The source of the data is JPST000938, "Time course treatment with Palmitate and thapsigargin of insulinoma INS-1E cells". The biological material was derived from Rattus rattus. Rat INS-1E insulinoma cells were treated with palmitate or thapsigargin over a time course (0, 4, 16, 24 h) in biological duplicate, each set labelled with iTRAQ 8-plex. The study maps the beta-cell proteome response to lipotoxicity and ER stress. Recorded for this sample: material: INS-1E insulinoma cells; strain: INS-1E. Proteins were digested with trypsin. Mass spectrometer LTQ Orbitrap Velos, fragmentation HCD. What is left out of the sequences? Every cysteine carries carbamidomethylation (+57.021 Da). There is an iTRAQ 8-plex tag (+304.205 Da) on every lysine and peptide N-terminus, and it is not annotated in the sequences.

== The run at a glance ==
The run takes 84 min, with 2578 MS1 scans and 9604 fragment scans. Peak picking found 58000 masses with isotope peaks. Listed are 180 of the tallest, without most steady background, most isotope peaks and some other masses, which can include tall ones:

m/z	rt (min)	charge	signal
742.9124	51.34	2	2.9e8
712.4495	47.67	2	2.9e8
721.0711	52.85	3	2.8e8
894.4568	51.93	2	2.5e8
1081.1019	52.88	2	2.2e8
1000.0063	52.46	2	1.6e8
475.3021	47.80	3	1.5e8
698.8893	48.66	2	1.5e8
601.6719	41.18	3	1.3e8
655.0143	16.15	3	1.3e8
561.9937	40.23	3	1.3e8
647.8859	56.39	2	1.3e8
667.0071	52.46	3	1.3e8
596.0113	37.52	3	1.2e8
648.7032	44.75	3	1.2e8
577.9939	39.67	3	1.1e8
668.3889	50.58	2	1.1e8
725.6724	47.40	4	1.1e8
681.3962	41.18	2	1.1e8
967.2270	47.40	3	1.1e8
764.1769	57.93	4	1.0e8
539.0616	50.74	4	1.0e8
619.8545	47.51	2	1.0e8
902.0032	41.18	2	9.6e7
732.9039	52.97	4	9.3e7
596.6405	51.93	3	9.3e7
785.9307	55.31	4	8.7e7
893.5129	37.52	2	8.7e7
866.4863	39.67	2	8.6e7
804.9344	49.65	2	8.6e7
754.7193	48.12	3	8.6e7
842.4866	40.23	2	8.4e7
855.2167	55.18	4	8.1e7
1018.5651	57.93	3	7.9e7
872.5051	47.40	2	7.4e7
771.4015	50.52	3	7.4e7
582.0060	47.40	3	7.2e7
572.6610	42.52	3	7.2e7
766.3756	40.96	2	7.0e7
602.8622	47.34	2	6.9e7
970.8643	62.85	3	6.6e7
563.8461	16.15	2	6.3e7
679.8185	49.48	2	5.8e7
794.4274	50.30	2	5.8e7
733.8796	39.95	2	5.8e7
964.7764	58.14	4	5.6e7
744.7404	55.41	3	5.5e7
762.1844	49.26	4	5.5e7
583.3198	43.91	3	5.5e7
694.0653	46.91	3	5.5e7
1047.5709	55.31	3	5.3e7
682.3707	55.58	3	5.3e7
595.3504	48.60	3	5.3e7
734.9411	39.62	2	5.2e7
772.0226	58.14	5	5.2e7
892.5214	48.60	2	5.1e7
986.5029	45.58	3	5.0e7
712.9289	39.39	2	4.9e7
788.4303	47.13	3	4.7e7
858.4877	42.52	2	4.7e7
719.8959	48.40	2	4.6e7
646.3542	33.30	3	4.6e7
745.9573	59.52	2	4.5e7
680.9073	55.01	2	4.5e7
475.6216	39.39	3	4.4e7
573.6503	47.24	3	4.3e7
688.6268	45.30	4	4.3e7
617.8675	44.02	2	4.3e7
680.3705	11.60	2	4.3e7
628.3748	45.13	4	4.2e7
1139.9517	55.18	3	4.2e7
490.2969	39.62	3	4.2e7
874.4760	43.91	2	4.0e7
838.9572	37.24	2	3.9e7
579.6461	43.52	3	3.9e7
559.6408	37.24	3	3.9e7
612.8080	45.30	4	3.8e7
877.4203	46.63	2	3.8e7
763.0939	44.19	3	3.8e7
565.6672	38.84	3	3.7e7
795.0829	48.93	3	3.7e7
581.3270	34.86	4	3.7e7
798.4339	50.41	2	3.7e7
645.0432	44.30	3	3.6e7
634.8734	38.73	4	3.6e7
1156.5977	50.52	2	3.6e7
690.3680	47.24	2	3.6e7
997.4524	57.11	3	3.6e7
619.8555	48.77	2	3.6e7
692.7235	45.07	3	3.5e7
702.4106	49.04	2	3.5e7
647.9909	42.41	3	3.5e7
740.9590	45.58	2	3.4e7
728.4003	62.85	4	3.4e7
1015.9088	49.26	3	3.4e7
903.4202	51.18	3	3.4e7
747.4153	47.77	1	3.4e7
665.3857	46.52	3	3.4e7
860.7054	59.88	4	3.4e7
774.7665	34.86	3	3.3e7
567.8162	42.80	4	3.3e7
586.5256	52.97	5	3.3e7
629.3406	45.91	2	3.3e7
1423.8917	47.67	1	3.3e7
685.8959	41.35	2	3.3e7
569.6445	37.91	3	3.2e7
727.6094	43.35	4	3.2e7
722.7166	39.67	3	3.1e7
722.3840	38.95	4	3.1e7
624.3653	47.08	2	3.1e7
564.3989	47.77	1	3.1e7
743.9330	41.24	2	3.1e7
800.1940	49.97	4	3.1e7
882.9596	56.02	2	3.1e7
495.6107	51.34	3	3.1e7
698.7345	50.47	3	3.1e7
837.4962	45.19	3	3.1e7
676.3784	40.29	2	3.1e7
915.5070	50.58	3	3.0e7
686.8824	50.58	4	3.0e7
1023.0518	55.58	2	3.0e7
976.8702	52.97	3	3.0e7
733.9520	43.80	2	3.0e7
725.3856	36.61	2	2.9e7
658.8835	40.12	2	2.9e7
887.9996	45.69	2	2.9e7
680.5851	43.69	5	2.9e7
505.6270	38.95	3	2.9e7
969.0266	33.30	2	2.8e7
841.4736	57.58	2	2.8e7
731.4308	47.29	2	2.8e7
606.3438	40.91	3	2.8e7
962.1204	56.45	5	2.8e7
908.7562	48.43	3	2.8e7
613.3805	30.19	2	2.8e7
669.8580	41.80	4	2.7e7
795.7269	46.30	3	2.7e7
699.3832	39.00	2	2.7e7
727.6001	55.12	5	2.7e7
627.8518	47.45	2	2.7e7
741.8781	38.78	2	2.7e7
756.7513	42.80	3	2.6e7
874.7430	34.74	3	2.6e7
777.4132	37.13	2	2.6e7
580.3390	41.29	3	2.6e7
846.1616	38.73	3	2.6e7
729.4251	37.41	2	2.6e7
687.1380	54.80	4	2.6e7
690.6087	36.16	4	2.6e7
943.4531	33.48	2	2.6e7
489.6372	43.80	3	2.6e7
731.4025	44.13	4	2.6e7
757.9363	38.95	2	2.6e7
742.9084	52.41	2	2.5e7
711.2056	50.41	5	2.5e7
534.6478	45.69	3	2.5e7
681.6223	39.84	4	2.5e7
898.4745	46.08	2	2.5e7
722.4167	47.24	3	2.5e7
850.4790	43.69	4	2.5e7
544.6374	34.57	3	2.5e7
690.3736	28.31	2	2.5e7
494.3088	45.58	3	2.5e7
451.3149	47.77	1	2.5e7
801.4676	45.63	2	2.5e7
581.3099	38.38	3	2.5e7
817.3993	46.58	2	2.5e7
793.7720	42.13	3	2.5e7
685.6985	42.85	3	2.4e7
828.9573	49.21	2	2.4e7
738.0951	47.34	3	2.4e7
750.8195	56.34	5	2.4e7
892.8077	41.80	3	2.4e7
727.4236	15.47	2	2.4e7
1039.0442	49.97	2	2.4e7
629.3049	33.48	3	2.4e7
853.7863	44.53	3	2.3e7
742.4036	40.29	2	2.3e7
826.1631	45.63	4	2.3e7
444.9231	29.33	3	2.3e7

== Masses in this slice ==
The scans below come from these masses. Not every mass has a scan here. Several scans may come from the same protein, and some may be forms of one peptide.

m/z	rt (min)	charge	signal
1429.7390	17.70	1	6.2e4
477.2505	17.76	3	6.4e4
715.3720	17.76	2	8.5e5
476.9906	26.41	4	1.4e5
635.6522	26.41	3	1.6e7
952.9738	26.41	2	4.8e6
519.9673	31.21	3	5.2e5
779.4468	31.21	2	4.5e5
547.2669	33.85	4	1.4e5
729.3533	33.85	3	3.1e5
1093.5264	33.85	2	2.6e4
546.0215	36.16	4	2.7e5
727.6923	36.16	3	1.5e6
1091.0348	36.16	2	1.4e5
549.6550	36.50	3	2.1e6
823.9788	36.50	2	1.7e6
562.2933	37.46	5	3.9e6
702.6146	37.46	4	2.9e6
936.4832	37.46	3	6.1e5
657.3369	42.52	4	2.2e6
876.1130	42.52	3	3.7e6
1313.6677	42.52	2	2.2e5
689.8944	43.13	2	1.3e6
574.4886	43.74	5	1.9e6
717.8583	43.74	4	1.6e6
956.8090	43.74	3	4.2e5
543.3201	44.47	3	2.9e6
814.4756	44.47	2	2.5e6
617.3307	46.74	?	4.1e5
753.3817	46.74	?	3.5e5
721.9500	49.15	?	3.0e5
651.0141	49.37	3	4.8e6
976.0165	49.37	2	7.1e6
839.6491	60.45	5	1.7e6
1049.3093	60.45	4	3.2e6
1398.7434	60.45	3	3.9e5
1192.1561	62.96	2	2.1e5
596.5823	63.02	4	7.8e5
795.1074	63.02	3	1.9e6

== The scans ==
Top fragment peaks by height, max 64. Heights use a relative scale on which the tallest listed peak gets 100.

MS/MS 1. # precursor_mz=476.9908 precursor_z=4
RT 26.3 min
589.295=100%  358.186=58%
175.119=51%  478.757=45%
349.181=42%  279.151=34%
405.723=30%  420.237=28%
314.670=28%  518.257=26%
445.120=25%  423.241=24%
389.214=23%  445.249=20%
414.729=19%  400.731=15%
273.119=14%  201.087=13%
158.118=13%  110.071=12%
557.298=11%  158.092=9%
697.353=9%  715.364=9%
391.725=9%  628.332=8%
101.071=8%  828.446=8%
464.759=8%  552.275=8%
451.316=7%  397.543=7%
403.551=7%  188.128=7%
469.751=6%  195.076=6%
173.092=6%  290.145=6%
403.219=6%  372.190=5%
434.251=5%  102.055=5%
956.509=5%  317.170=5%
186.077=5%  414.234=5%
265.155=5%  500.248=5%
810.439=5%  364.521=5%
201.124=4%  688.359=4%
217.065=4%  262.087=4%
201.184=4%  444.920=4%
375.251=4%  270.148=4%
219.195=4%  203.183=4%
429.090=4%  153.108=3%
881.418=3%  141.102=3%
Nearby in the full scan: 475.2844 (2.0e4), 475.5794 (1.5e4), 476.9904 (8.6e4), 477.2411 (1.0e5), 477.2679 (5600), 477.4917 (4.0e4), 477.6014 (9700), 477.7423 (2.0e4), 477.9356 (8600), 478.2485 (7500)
Best match: DHASIQM[Oxidation]NVAEVDR - near certain, 99%
From: Small ribosomal subunit protein eS21 (Rps21, P05765, Rattus norvegicus)
Fragment matches:
y1: 175.119
y2: 290.145
y3: 389.214
y4: 518.257
y5: 589.295
y6: 688.359
b1: 420.237
b2: 557.298
b2^2: 279.151
b3: 628.332
b3^2: 314.670
b4: 715.364
b4^2: 358.186
b5: 828.446
b5^2: 414.729
b6: 956.509
b6^2: 478.757
b7^2: 552.275
y1-NH3: 158.092
y2-NH3: 273.119
y3-NH3: 372.190
y4-H2O: 500.248
b2-H2O^2: 270.148
b4-H2O: 697.353
b4-H2O^2: 349.181
b5-H2O: 810.439
b5-H2O^2: 405.723
b6-H2O^2: 469.751
int(AE-CO): 173.092
int(AE): 201.087
int(SI): 201.124
int(M[Oxidation]N): 262.087
immonium Q: 101.071
immonium E: 102.055
immonium H: 110.071

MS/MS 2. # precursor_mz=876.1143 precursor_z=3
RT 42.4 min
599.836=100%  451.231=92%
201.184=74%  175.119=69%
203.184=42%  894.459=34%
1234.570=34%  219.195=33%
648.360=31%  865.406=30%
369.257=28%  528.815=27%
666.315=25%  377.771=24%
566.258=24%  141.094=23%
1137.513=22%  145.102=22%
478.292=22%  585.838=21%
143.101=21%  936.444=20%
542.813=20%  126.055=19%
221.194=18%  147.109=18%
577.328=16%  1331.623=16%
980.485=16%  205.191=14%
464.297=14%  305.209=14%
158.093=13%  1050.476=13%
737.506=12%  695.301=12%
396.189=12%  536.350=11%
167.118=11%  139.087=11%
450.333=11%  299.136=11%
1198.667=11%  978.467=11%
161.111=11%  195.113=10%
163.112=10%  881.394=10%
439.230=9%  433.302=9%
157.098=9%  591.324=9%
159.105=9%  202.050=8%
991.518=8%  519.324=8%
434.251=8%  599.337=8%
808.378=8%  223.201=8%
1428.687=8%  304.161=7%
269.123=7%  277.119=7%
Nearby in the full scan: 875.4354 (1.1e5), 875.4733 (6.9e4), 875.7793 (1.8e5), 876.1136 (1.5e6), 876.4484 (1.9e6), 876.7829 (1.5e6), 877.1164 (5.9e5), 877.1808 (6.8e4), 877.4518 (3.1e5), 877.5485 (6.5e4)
Best match: KW[Dioxidation]ENPPPSNAGLEDFER - very likely, 90%
From: cAMP-dependent protein kinase catalytic subunit beta (Prkacb, Q05759, Rattus norvegicus)
Fragment matches:
y1: 175.119
y2: 304.161
y3: 451.231
y4: 566.258
y5: 695.301
y6: 808.378
y7: 865.406
y8: 936.444
y9: 1050.476
y10: 1137.513
y11: 1234.570
y12: 1331.623
y12^2: 666.315
y13: 1428.687
b1: 737.506
b1^2: 369.257
b2^2: 478.292
b3^2: 542.813
b4: 1198.667
b4^2: 599.836
b5^2: 648.360
y1-NH3: 158.093
y6-NH3^2: 396.189
b4-NH3^2: 591.324
int(PP-CO): 167.118
int(PP): 195.113
int(FE): 277.119
int(PSN): 299.136
tag ion: 305.209

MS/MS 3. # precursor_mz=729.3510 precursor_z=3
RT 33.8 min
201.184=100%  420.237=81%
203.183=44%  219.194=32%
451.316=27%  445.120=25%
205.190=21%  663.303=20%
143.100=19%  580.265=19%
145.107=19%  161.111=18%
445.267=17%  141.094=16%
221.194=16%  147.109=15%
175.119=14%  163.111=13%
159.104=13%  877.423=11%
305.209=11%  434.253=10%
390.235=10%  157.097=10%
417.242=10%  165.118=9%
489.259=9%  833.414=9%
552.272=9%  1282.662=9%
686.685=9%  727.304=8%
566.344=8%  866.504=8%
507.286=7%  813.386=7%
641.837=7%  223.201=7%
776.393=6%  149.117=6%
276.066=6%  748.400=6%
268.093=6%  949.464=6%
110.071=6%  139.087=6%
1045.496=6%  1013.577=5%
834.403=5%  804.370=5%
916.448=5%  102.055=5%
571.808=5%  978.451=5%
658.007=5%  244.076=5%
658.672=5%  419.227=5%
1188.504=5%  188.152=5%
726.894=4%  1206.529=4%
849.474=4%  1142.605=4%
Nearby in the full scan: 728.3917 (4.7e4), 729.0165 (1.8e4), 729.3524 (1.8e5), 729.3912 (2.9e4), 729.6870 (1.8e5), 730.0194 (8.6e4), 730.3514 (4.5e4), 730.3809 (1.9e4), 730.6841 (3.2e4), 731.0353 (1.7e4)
Best match: DCM[Oxidation]LGM[Oxidation]EFSGRDK - near certain, 99%
From: Fatty acid synthase (Fasn, P12785, Rattus norvegicus)
Fragment matches:
y1: 451.316
y2: 566.344
y4^2: 390.235
y5: 866.504
y6: 1013.577
y6^2: 507.286
y7: 1142.605
y7^2: 571.808
b1: 420.237
b2: 580.265
b3: 727.304
y5-NH3: 849.474
y9-CH4SO: 1282.662
b3-CH4SO: 663.303
b4-CH4SO: 776.393
b5-CH4SO: 833.414
a2: 552.272
immonium E: 102.055
tag ion: 305.209
b5-CH4SO iso1: 834.403

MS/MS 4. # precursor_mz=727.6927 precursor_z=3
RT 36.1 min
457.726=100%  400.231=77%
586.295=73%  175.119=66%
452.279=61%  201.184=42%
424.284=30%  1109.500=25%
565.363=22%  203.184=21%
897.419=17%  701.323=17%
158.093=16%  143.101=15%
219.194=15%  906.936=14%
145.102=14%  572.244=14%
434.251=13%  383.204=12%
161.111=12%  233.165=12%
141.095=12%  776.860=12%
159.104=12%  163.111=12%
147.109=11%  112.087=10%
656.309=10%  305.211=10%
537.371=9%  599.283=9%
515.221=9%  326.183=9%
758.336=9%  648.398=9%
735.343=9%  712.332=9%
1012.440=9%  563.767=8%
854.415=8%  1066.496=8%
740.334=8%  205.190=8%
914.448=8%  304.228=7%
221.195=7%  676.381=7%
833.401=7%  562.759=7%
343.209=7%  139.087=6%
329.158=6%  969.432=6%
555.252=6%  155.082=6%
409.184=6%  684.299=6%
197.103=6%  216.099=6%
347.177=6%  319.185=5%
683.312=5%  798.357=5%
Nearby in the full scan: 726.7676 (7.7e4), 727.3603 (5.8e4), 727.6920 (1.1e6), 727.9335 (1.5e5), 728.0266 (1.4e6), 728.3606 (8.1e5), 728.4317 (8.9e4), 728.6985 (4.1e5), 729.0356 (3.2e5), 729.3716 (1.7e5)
Best match: FLM[Oxidation]GTNAPDGRDGEGPAR - near certain, 99%
From: Inactive C-alpha-formylglycine-generating enzyme 2 (Sumf2, A6J0P7, Rattus norvegicus)
Fragment matches:
y1: 175.119
y3: 343.209
y4: 400.231
y6: 586.295
y7: 701.323
y9: 914.448
y9^2: 457.726
y11^2: 563.767
y12^2: 599.283
y13^2: 656.309
y15^2: 735.343
b1: 452.279
b2: 565.363
y1-NH3: 158.093
y3-NH3: 326.183
y4-NH3: 383.204
y7-H2O: 683.312
y7-NH3: 684.299
y9-NH3: 897.419
y10-NH3: 1012.440
y11-NH3: 1109.500
y11-NH3^2: 555.252
b3-CH4SO: 648.398
a1: 424.284
a2: 537.371
int(GP): 155.082
int(TN): 216.099
int(DGR): 329.158
immonium R-NH3: 112.087
tag ion: 305.211

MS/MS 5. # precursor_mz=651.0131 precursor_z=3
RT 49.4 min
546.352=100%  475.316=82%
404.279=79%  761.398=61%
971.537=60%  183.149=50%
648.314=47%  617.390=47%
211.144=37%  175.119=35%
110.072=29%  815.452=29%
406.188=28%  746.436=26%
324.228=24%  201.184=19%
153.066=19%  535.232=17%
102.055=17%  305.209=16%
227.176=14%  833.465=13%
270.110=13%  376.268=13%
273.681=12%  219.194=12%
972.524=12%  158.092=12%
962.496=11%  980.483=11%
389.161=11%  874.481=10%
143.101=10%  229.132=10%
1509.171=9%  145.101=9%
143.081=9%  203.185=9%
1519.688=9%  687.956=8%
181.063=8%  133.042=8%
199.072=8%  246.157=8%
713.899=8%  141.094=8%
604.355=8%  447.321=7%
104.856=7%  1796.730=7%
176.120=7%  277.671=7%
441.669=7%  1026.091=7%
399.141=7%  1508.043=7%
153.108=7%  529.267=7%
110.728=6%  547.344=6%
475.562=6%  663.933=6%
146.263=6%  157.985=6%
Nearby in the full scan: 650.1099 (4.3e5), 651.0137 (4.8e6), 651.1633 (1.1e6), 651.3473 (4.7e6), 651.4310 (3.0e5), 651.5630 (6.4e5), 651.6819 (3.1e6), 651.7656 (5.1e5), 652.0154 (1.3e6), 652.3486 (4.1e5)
Best match: VAAAESM[Oxidation]PLLLECAR - near certain, 99%
From: Importin 5 (Ipo5, A0ABK0LAL4, Rattus norvegicus)
Fragment matches:
y1: 175.119
y2: 246.157
y3: 406.188
y4: 535.232
y5: 648.314
y6: 761.398
y7: 874.481
y8: 971.537
b1: 404.279
b2: 475.316
b3: 546.352
b4: 617.390
b5: 746.436
b6: 833.465
y1-NH3: 158.092
y2-NH3: 229.132
y3-NH3: 389.161
b6-H2O: 815.452
b7-H2O: 962.496
a2: 447.321
int(AA): 143.081
int(PL-CO): 183.149
int(PL): 211.144
int(LL): 227.176
int(PLL): 324.228
immonium E: 102.055
immonium C(cam): 133.042
tag ion: 305.209
y1 iso1: 176.120

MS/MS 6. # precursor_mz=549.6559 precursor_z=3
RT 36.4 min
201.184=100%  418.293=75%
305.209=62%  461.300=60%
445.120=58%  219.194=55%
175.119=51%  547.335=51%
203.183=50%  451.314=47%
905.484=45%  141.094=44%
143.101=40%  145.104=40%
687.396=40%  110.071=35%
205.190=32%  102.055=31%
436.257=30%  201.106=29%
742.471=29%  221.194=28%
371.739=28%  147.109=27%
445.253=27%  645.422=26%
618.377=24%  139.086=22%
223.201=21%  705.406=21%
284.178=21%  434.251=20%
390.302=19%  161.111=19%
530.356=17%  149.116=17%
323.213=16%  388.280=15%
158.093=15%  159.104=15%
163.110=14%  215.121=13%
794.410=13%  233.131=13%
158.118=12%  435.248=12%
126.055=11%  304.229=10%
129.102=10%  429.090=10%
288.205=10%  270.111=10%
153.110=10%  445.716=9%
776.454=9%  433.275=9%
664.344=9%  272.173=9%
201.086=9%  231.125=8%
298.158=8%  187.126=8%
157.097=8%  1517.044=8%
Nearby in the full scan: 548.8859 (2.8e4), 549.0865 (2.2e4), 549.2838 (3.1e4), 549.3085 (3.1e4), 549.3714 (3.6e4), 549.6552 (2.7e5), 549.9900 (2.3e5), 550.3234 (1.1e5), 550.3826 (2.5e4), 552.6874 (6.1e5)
Best match: IEASAEPPKP - near certain, 99%
From: Opioid growth factor receptor (Ogfr, Q9QXY4, Rattus norvegicus)
Fragment matches:
y3: 645.422
y3^2: 323.213
y4: 742.471
y4^2: 371.739
y5^2: 436.257
b1: 418.293
b2: 547.335
b3: 618.377
b4: 705.406
b6: 905.484
y2-H2O: 530.356
b4-H2O: 687.396
a1: 390.302
immonium E: 102.055
tag ion: 305.209

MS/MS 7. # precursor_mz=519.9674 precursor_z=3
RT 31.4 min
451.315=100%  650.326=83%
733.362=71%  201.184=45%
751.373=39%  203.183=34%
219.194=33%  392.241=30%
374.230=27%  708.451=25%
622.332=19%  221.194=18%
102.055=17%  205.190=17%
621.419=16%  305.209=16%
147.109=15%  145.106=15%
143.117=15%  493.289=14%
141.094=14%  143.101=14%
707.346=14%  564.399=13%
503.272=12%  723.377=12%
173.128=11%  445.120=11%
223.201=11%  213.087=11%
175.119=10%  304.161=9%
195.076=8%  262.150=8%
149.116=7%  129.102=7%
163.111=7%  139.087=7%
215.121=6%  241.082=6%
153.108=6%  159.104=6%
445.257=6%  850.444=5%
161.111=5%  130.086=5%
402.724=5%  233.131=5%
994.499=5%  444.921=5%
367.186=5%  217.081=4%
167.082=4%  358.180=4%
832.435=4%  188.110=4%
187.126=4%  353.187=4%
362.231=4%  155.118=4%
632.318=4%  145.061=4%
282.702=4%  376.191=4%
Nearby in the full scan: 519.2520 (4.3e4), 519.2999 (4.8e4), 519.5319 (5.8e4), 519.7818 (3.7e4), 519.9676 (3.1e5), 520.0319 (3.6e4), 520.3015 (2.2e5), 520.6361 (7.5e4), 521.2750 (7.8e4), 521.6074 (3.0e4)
Best match: SEETVSGLK - near certain, 99%
From: Cleavage and polyadenylation specific factor 1 (Cpsf1, A0A0G2JYV2, Rattus norvegicus)
Fragment matches:
y1: 451.315
y2: 564.399
y2^2: 282.702
y3: 621.419
y4: 708.451
b1: 392.241
b3: 650.326
b4: 751.373
b5: 850.444
b7: 994.499
b2-H2O: 503.272
b3-H2O: 632.318
b4-H2O: 733.362
b5-H2O: 832.435
a2: 493.289
a3: 622.332
a4: 723.377
int(SG): 145.061
immonium E: 102.055
tag ion: 305.209

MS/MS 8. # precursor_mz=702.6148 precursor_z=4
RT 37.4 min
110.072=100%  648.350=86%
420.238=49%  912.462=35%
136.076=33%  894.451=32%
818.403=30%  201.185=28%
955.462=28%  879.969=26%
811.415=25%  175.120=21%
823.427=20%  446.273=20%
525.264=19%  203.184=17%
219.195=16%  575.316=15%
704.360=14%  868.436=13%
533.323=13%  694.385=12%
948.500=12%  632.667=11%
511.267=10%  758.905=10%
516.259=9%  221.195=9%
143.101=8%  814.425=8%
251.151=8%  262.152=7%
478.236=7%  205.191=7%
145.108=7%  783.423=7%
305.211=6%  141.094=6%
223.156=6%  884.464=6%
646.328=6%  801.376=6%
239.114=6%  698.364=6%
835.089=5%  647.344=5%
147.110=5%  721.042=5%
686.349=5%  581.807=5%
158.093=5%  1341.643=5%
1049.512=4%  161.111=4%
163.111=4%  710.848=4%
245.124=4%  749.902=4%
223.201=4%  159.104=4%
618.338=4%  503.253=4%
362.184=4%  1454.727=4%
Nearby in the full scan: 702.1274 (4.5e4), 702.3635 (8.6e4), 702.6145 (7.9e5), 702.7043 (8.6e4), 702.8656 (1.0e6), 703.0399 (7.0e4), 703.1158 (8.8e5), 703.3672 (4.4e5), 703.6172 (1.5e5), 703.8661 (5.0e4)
Best match: DLDYTHLEEKHNEEALSR - near certain, 99%
From: Early endosome antigen 1 (Eea1, A0A8I6AIN6, Rattus norvegicus)
Fragment matches:
y1: 175.120
y2: 262.152
y4: 446.273
y5: 575.316
y6: 704.360
y7: 818.403
y8: 955.462
y8^2: 478.236
y9^2: 694.385
y10^2: 758.905
y11^2: 823.427
y12^2: 879.969
y13^2: 948.500
y13^3: 632.667
b1: 420.238
b2: 533.323
b3: 648.350
b4: 811.415
b5: 912.462
b6: 1049.512
b6^2: 525.264
b7^2: 581.807
b8^2: 646.328
b9^2: 710.848
b10^3: 618.338
y1-NH3: 158.093
y2-NH3: 245.124
y6-H2O: 686.349
y7-NH3: 801.376
y10-H2O^2: 749.902
y11-H2O^2: 814.425
b5-H2O: 894.451
b6-H2O^2: 516.259
a4: 783.423
a5: 884.464
prec-NH3^4: 698.364
int(HL-CO): 223.156
int(TH): 239.114
int(HL): 251.151
immonium H: 110.072
immonium Y: 136.076
tag ion: 305.211

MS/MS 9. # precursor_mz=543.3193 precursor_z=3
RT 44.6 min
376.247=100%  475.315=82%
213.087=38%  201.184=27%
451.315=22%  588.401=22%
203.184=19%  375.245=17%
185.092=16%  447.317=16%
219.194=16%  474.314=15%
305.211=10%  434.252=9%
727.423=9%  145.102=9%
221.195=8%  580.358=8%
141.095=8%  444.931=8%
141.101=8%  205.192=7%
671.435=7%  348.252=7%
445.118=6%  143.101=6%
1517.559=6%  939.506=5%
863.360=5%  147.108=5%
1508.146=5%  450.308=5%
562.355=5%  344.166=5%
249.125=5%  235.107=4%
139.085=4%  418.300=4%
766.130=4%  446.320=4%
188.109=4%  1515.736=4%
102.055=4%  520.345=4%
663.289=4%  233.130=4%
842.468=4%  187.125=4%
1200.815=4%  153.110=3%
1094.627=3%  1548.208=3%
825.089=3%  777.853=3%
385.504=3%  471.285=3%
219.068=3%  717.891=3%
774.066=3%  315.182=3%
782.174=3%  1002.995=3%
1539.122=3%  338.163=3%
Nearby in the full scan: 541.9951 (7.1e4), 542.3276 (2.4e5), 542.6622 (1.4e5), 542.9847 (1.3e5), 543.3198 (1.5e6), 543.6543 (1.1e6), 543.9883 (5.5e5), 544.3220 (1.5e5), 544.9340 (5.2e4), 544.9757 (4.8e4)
Best match: AVITPDFEK - near certain, 99%
From: Deoxynucleotidyltransferase, terminal, interacting protein 2 (Dnttip2, D3ZHM7, Rattus norvegicus)
Fragment matches:
y1: 451.315
y2: 580.358
y3: 727.423
y5: 939.506
b1: 376.247
b2: 475.315
b3: 588.401
y2-H2O: 562.355
b4-H2O: 671.435
a1: 348.252
a2: 447.317
int(PD-CO): 185.092
int(PD): 213.087
immonium E: 102.055
tag ion: 305.211

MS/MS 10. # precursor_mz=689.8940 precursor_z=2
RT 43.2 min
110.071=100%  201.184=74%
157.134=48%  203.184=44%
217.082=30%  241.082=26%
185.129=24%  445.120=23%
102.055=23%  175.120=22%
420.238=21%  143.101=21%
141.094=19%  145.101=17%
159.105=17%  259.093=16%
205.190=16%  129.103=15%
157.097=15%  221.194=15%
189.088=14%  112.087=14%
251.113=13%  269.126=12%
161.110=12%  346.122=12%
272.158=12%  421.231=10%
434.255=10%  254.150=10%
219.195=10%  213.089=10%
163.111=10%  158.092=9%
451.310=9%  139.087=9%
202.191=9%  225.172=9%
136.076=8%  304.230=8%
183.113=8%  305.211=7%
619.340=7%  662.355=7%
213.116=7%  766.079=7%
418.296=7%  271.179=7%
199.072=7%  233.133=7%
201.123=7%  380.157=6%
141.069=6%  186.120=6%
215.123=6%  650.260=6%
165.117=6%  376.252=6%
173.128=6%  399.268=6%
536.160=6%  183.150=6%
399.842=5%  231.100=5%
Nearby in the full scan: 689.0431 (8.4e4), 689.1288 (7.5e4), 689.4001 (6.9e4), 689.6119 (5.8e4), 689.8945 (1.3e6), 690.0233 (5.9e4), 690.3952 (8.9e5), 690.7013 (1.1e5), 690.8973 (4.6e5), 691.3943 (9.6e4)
Best match: LGSEIRDSVV - toss-up, 60% or EEVRRETR - long shot, 10% or other - long shot, 30%
From: Semaphorin 4B (Sema4b, F1LSV0, Rattus norvegicus), if the peptide is right
Fragment matches, assuming the first:
b1: 418.296
immonium E: 102.055
immonium R-NH3: 112.087
tag ion: 305.211

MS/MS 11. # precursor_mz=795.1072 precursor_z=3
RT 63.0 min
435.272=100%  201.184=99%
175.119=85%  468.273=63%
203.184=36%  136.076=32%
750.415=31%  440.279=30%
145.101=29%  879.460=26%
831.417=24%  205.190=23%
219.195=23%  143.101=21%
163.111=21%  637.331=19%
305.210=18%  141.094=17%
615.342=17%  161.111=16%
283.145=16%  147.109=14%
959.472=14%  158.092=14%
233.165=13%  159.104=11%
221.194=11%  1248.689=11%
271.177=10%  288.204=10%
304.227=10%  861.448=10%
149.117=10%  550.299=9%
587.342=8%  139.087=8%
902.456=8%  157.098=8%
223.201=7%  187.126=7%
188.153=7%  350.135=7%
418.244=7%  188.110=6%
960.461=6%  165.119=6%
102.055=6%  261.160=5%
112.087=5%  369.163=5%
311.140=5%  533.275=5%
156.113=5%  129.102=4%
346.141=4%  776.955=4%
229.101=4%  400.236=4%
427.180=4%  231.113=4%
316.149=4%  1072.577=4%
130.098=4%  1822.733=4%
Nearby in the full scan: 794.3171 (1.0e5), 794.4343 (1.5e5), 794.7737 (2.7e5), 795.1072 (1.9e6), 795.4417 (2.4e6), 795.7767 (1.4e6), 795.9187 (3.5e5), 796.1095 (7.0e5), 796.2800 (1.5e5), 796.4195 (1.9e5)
Best match: YFTDAGLKELSDFLR - near certain, 99%
From: eIF5-mimic protein 1 (Bzw2, Q9WTT7, Rattus norvegicus)
Fragment matches:
y1: 175.119
y2: 288.204
y3: 435.272
y4: 550.299
y5: 637.331
y6: 750.415
y7: 879.460
y11^2: 776.955
b1: 468.273
b2: 615.342
b4: 831.417
b5: 902.456
b6: 959.472
y1-NH3: 158.092
y2-NH3: 271.177
y3-NH3: 418.244
y4-NH3: 533.275
y7-H2O: 861.448
a1: 440.279
a2: 587.342
int(FL-CO): 233.165
int(FL): 261.160
int(LSD): 316.149
int(SDF): 350.135
immonium E: 102.055
immonium R-NH3: 112.087
immonium Y: 136.076
tag ion: 305.210
b6 iso1: 960.461

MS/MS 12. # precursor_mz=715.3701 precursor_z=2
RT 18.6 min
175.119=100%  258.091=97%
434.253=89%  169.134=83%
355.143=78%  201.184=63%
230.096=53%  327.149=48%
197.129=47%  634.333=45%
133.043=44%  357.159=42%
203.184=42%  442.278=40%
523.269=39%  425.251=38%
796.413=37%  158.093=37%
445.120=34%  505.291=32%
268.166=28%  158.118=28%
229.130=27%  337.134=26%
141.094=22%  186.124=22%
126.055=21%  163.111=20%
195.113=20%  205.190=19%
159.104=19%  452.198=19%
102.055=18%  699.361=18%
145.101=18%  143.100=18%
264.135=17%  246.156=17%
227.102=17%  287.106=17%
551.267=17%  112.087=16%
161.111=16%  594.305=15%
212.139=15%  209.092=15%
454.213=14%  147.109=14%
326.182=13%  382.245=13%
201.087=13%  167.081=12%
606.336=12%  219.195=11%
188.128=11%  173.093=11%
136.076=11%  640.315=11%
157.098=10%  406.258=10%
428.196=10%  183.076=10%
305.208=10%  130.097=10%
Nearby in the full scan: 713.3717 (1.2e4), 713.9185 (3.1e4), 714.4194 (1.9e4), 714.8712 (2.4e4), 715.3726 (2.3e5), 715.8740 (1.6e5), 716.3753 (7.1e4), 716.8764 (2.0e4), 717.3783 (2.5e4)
Best match: EAEPPCPVAR - near certain, 99%
From: Opioid growth factor receptor (Ogfr, Q9QXY4, Rattus norvegicus)
Fragment matches:
y1: 175.119
y2: 246.156
y4: 442.278
y6: 699.361
y7: 796.413
b1: 434.253
b2: 505.291
b3: 634.333
y1-NH3: 158.093
y2-NH3: 229.130
y4-NH3: 425.251
a1: 406.258
a3: 606.336
int(PVA): 268.166
int(PPC): 355.143
int(CPV): 357.159
int(CPVA): 428.196
int(PPCP): 452.198
int(PCPV): 454.213
int(PPCPV): 551.267
immonium E: 102.055
immonium R-NH3: 112.087
immonium C(cam): 133.043
tag ion: 305.208

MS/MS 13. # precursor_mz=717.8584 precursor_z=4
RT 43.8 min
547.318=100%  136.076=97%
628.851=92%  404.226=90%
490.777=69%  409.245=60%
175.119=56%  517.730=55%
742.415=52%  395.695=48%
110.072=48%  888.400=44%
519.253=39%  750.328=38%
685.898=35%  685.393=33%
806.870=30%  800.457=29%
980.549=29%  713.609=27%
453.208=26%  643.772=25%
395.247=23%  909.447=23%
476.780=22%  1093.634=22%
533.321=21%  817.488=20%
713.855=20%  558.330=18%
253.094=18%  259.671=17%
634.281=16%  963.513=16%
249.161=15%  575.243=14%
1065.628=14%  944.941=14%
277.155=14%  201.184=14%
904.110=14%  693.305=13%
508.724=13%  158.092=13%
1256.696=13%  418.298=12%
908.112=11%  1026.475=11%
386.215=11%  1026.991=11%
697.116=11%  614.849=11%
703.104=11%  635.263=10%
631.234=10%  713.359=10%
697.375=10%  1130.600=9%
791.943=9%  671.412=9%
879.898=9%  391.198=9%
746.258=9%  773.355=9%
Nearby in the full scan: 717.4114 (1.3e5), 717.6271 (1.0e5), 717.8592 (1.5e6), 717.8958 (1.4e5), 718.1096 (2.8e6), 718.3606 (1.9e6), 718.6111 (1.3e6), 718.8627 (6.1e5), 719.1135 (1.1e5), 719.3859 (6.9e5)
Best match: GRGLEYLYLNVHDEDRDDQTR - near certain, 99%
From: Cytoplasmic dynein 1 light intermediate chain 1 (Dync1li1, Q9QXU8, Rattus norvegicus)
Fragment matches:
y1: 175.119
y3: 404.226
y4: 519.253
y5: 634.281
y6^2: 395.695
y7^2: 453.208
y8^2: 517.730
y9^2: 575.243
y10^2: 643.772
y11^2: 693.305
y12^2: 750.328
y13^2: 806.870
y14^2: 888.400
y15^2: 944.941
y16^2: 1026.475
b2^2: 259.671
b5: 817.488
b5^2: 409.245
b6: 980.549
b6^2: 490.777
b7: 1093.634
b7^2: 547.318
b8: 1256.696
b8^2: 628.851
b9^2: 685.393
b10^2: 742.415
b11^2: 791.943
y1-NH3: 158.092
y3-H2O: 386.215
y6-NH3: 773.355
y8-H2O^2: 508.724
y10-NH3^2: 635.263
b3-NH3: 558.330
b4-NH3: 671.412
b5-NH3: 800.457
b6-NH3: 963.513
a7: 1065.628
prec-H2O^4: 713.359
prec-NH3^4: 713.609
int(YL-CO): 249.161
int(HD): 253.094
int(YL): 277.155
int(YLN): 391.198
immonium H: 110.072
immonium Y: 136.076
b9^2 iso1: 685.898
prec-NH3^4 iso1: 713.855
y16^2 iso1: 1026.991

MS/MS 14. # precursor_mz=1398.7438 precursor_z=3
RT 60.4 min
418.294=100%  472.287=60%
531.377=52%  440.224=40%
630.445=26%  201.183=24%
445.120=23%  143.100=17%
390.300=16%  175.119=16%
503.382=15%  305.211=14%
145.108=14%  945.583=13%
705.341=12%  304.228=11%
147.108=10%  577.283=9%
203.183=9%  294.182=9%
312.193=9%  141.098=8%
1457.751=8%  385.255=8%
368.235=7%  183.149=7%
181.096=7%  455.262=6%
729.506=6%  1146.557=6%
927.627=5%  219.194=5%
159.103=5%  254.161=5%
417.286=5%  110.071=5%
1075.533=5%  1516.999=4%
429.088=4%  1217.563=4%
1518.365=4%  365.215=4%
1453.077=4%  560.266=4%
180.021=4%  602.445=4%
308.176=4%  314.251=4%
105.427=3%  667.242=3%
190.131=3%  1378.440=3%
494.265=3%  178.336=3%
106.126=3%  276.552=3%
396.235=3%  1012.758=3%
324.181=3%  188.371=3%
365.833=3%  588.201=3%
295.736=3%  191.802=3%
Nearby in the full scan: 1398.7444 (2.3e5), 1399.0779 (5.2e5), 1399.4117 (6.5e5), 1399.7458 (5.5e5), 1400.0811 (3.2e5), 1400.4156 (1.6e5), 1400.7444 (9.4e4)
Best match: LLVVTDPRADHQPLTEASYVNLPTIALCNTDSPLR - very likely, 90%
From: Small ribosomal subunit protein uS2 (Rpsa, P38983, Rattus norvegicus)
Fragment matches:
y1: 175.119
y3: 385.255
y4: 472.287
y9: 1075.533
y10: 1146.557
y13: 1457.751
b1: 418.294
b2: 531.377
b3: 630.445
b4: 729.506
b6: 945.583
y3-NH3: 368.235
y4-NH3: 455.262
a1: 390.300
a2: 503.382
a3: 602.445
int(PR): 254.161
int(PLT-H2O): 294.182
int(PLT): 312.193
int(DPRA): 440.224
int(PRADH): 577.283
int(PRADHQ): 705.341
immonium H: 110.071
tag ion: 305.211

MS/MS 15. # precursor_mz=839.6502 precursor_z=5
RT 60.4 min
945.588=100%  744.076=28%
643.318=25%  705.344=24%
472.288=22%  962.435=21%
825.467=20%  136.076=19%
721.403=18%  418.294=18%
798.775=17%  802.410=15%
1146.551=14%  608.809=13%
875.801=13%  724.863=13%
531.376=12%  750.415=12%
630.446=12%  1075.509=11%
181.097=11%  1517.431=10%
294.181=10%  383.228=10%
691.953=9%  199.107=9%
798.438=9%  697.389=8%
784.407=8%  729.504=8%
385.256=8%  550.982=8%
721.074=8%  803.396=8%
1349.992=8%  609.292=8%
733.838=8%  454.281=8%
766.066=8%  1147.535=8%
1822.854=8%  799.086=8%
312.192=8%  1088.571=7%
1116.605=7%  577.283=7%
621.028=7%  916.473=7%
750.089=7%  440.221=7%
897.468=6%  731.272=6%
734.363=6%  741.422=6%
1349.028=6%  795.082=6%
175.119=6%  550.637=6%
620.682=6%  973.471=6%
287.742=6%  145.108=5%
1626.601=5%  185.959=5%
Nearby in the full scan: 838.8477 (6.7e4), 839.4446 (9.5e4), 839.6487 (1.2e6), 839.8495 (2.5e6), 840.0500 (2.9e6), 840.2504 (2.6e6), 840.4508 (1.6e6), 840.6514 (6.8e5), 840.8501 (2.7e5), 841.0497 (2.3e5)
Same neutral mass as scan 14, in a different charge state and at about the same time. Recurring here: scan 14's b3, b4, b6, y1, y3, y4, y9 and y10.
Best match: LLVVTDPRADHQPLTEASYVNLPTIALCNTDSPLR - near certain, 99%
From: Small ribosomal subunit protein uS2 (Rpsa, P38983, Rattus norvegicus)
Fragment matches:
y1: 175.119
y3: 385.256
y4: 472.288
y7: 802.410
y8: 962.435
y9: 1075.509
y10: 1146.551
b1: 418.294
b2: 531.376
b3: 630.446
b4: 729.504
b6: 945.588
b12^2: 825.467
b12^3: 550.637
b14^3: 620.682
b16^3: 697.389
b17^3: 721.074
b18^3: 750.089
y4-H2O: 454.281
y7-H2O: 784.407
int(PT-H2O): 181.097
int(PT): 199.107
int(PLT-H2O): 294.181
int(PLT): 312.192
int(PTIA): 383.228
int(DPRA): 440.221
int(PRADH): 577.283
int(PRADHQ): 705.344
immonium Y: 136.076
b17^3 iso1: 721.403
b18^3 iso1: 750.415
y10 iso1: 1147.535

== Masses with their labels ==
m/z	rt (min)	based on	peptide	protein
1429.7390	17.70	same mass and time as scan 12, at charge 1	EAEPPCPVAR	Ogfr
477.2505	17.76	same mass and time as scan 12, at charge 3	EAEPPCPVAR	Ogfr
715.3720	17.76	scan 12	EAEPPCPVAR	Ogfr
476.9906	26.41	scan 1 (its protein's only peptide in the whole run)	DHASIQM[Oxidation]NVAEVDR	Rps21 (rests on one peptide)
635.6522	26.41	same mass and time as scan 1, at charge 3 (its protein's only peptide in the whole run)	DHASIQM[Oxidation]NVAEVDR	Rps21 (rests on one peptide)
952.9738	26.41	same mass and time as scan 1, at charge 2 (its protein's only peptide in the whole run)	DHASIQM[Oxidation]NVAEVDR	Rps21 (rests on one peptide)
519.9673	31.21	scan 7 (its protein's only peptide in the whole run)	SEETVSGLK	Cpsf1 (rests on one peptide)
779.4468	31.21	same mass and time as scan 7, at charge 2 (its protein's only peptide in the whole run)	SEETVSGLK	Cpsf1 (rests on one peptide)
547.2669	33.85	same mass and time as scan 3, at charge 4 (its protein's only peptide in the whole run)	DCM[Oxidation]LGM[Oxidation]EFSGRDK	Fasn (rests on one peptide)
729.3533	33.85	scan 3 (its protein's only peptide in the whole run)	DCM[Oxidation]LGM[Oxidation]EFSGRDK	Fasn (rests on one peptide)
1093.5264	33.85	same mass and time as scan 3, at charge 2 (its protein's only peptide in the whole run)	DCM[Oxidation]LGM[Oxidation]EFSGRDK	Fasn (rests on one peptide)
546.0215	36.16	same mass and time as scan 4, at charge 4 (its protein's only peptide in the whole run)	FLM[Oxidation]GTNAPDGRDGEGPAR	Sumf2 (rests on one peptide)
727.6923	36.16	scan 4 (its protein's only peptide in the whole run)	FLM[Oxidation]GTNAPDGRDGEGPAR	Sumf2 (rests on one peptide)
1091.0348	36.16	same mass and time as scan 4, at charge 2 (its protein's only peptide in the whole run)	FLM[Oxidation]GTNAPDGRDGEGPAR	Sumf2 (rests on one peptide)
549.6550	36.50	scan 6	IEASAEPPKP	Ogfr
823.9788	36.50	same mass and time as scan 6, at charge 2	IEASAEPPKP	Ogfr
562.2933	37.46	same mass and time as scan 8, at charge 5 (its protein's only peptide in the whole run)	DLDYTHLEEKHNEEALSR	Eea1 (rests on one peptide)
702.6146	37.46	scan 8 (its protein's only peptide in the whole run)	DLDYTHLEEKHNEEALSR	Eea1 (rests on one peptide)
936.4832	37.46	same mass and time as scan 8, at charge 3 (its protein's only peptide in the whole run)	DLDYTHLEEKHNEEALSR	Eea1 (rests on one peptide)
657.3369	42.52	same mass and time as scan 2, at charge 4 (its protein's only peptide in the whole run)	KW[Dioxidation]ENPPPSNAGLEDFER	Prkacb (rests on one peptide)
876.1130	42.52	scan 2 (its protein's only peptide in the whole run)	KW[Dioxidation]ENPPPSNAGLEDFER	Prkacb (rests on one peptide)
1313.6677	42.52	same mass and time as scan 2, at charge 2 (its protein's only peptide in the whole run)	KW[Dioxidation]ENPPPSNAGLEDFER	Prkacb (rests on one peptide)
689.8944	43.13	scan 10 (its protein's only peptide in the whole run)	LGSEIRDSVV (uncertain)	Sema4b, if the peptide is right (rests on one peptide)
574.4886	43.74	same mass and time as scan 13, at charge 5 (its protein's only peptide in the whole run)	GRGLEYLYLNVHDEDRDDQTR	Dync1li1 (rests on one peptide)
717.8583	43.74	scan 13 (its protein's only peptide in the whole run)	GRGLEYLYLNVHDEDRDDQTR	Dync1li1 (rests on one peptide)
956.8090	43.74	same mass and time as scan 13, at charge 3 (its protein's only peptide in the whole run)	GRGLEYLYLNVHDEDRDDQTR	Dync1li1 (rests on one peptide)
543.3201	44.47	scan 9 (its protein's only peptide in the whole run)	AVITPDFEK	Dnttip2 (rests on one peptide)
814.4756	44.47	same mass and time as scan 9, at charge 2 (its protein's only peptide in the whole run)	AVITPDFEK	Dnttip2 (rests on one peptide)
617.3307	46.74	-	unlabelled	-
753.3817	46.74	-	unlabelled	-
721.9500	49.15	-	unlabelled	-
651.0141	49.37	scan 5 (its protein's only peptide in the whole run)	VAAAESM[Oxidation]PLLLECAR	Ipo5 (rests on one peptide)
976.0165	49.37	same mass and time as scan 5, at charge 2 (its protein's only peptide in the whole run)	VAAAESM[Oxidation]PLLLECAR	Ipo5 (rests on one peptide)
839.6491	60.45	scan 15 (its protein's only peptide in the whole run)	LLVVTDPRADHQPLTEASYVNLPTIALCNTDSPLR	Rpsa (rests on one peptide)
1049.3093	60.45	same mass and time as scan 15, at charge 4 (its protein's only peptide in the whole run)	LLVVTDPRADHQPLTEASYVNLPTIALCNTDSPLR	Rpsa (rests on one peptide)
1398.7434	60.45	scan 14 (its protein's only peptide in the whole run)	LLVVTDPRADHQPLTEASYVNLPTIALCNTDSPLR	Rpsa (rests on one peptide)
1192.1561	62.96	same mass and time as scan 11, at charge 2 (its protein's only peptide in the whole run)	YFTDAGLKELSDFLR	Bzw2 (rests on one peptide)
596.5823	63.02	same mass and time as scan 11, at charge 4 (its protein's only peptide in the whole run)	YFTDAGLKELSDFLR	Bzw2 (rests on one peptide)
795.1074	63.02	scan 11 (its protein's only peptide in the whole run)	YFTDAGLKELSDFLR	Bzw2 (rests on one peptide)

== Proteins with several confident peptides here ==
- Scans 6 and 12: 2 peptides of Opioid growth factor receptor (Ogfr, Q9QXY4, Rattus norvegicus). These scans cover residues 411-420 and 571-580 of its 580 residues.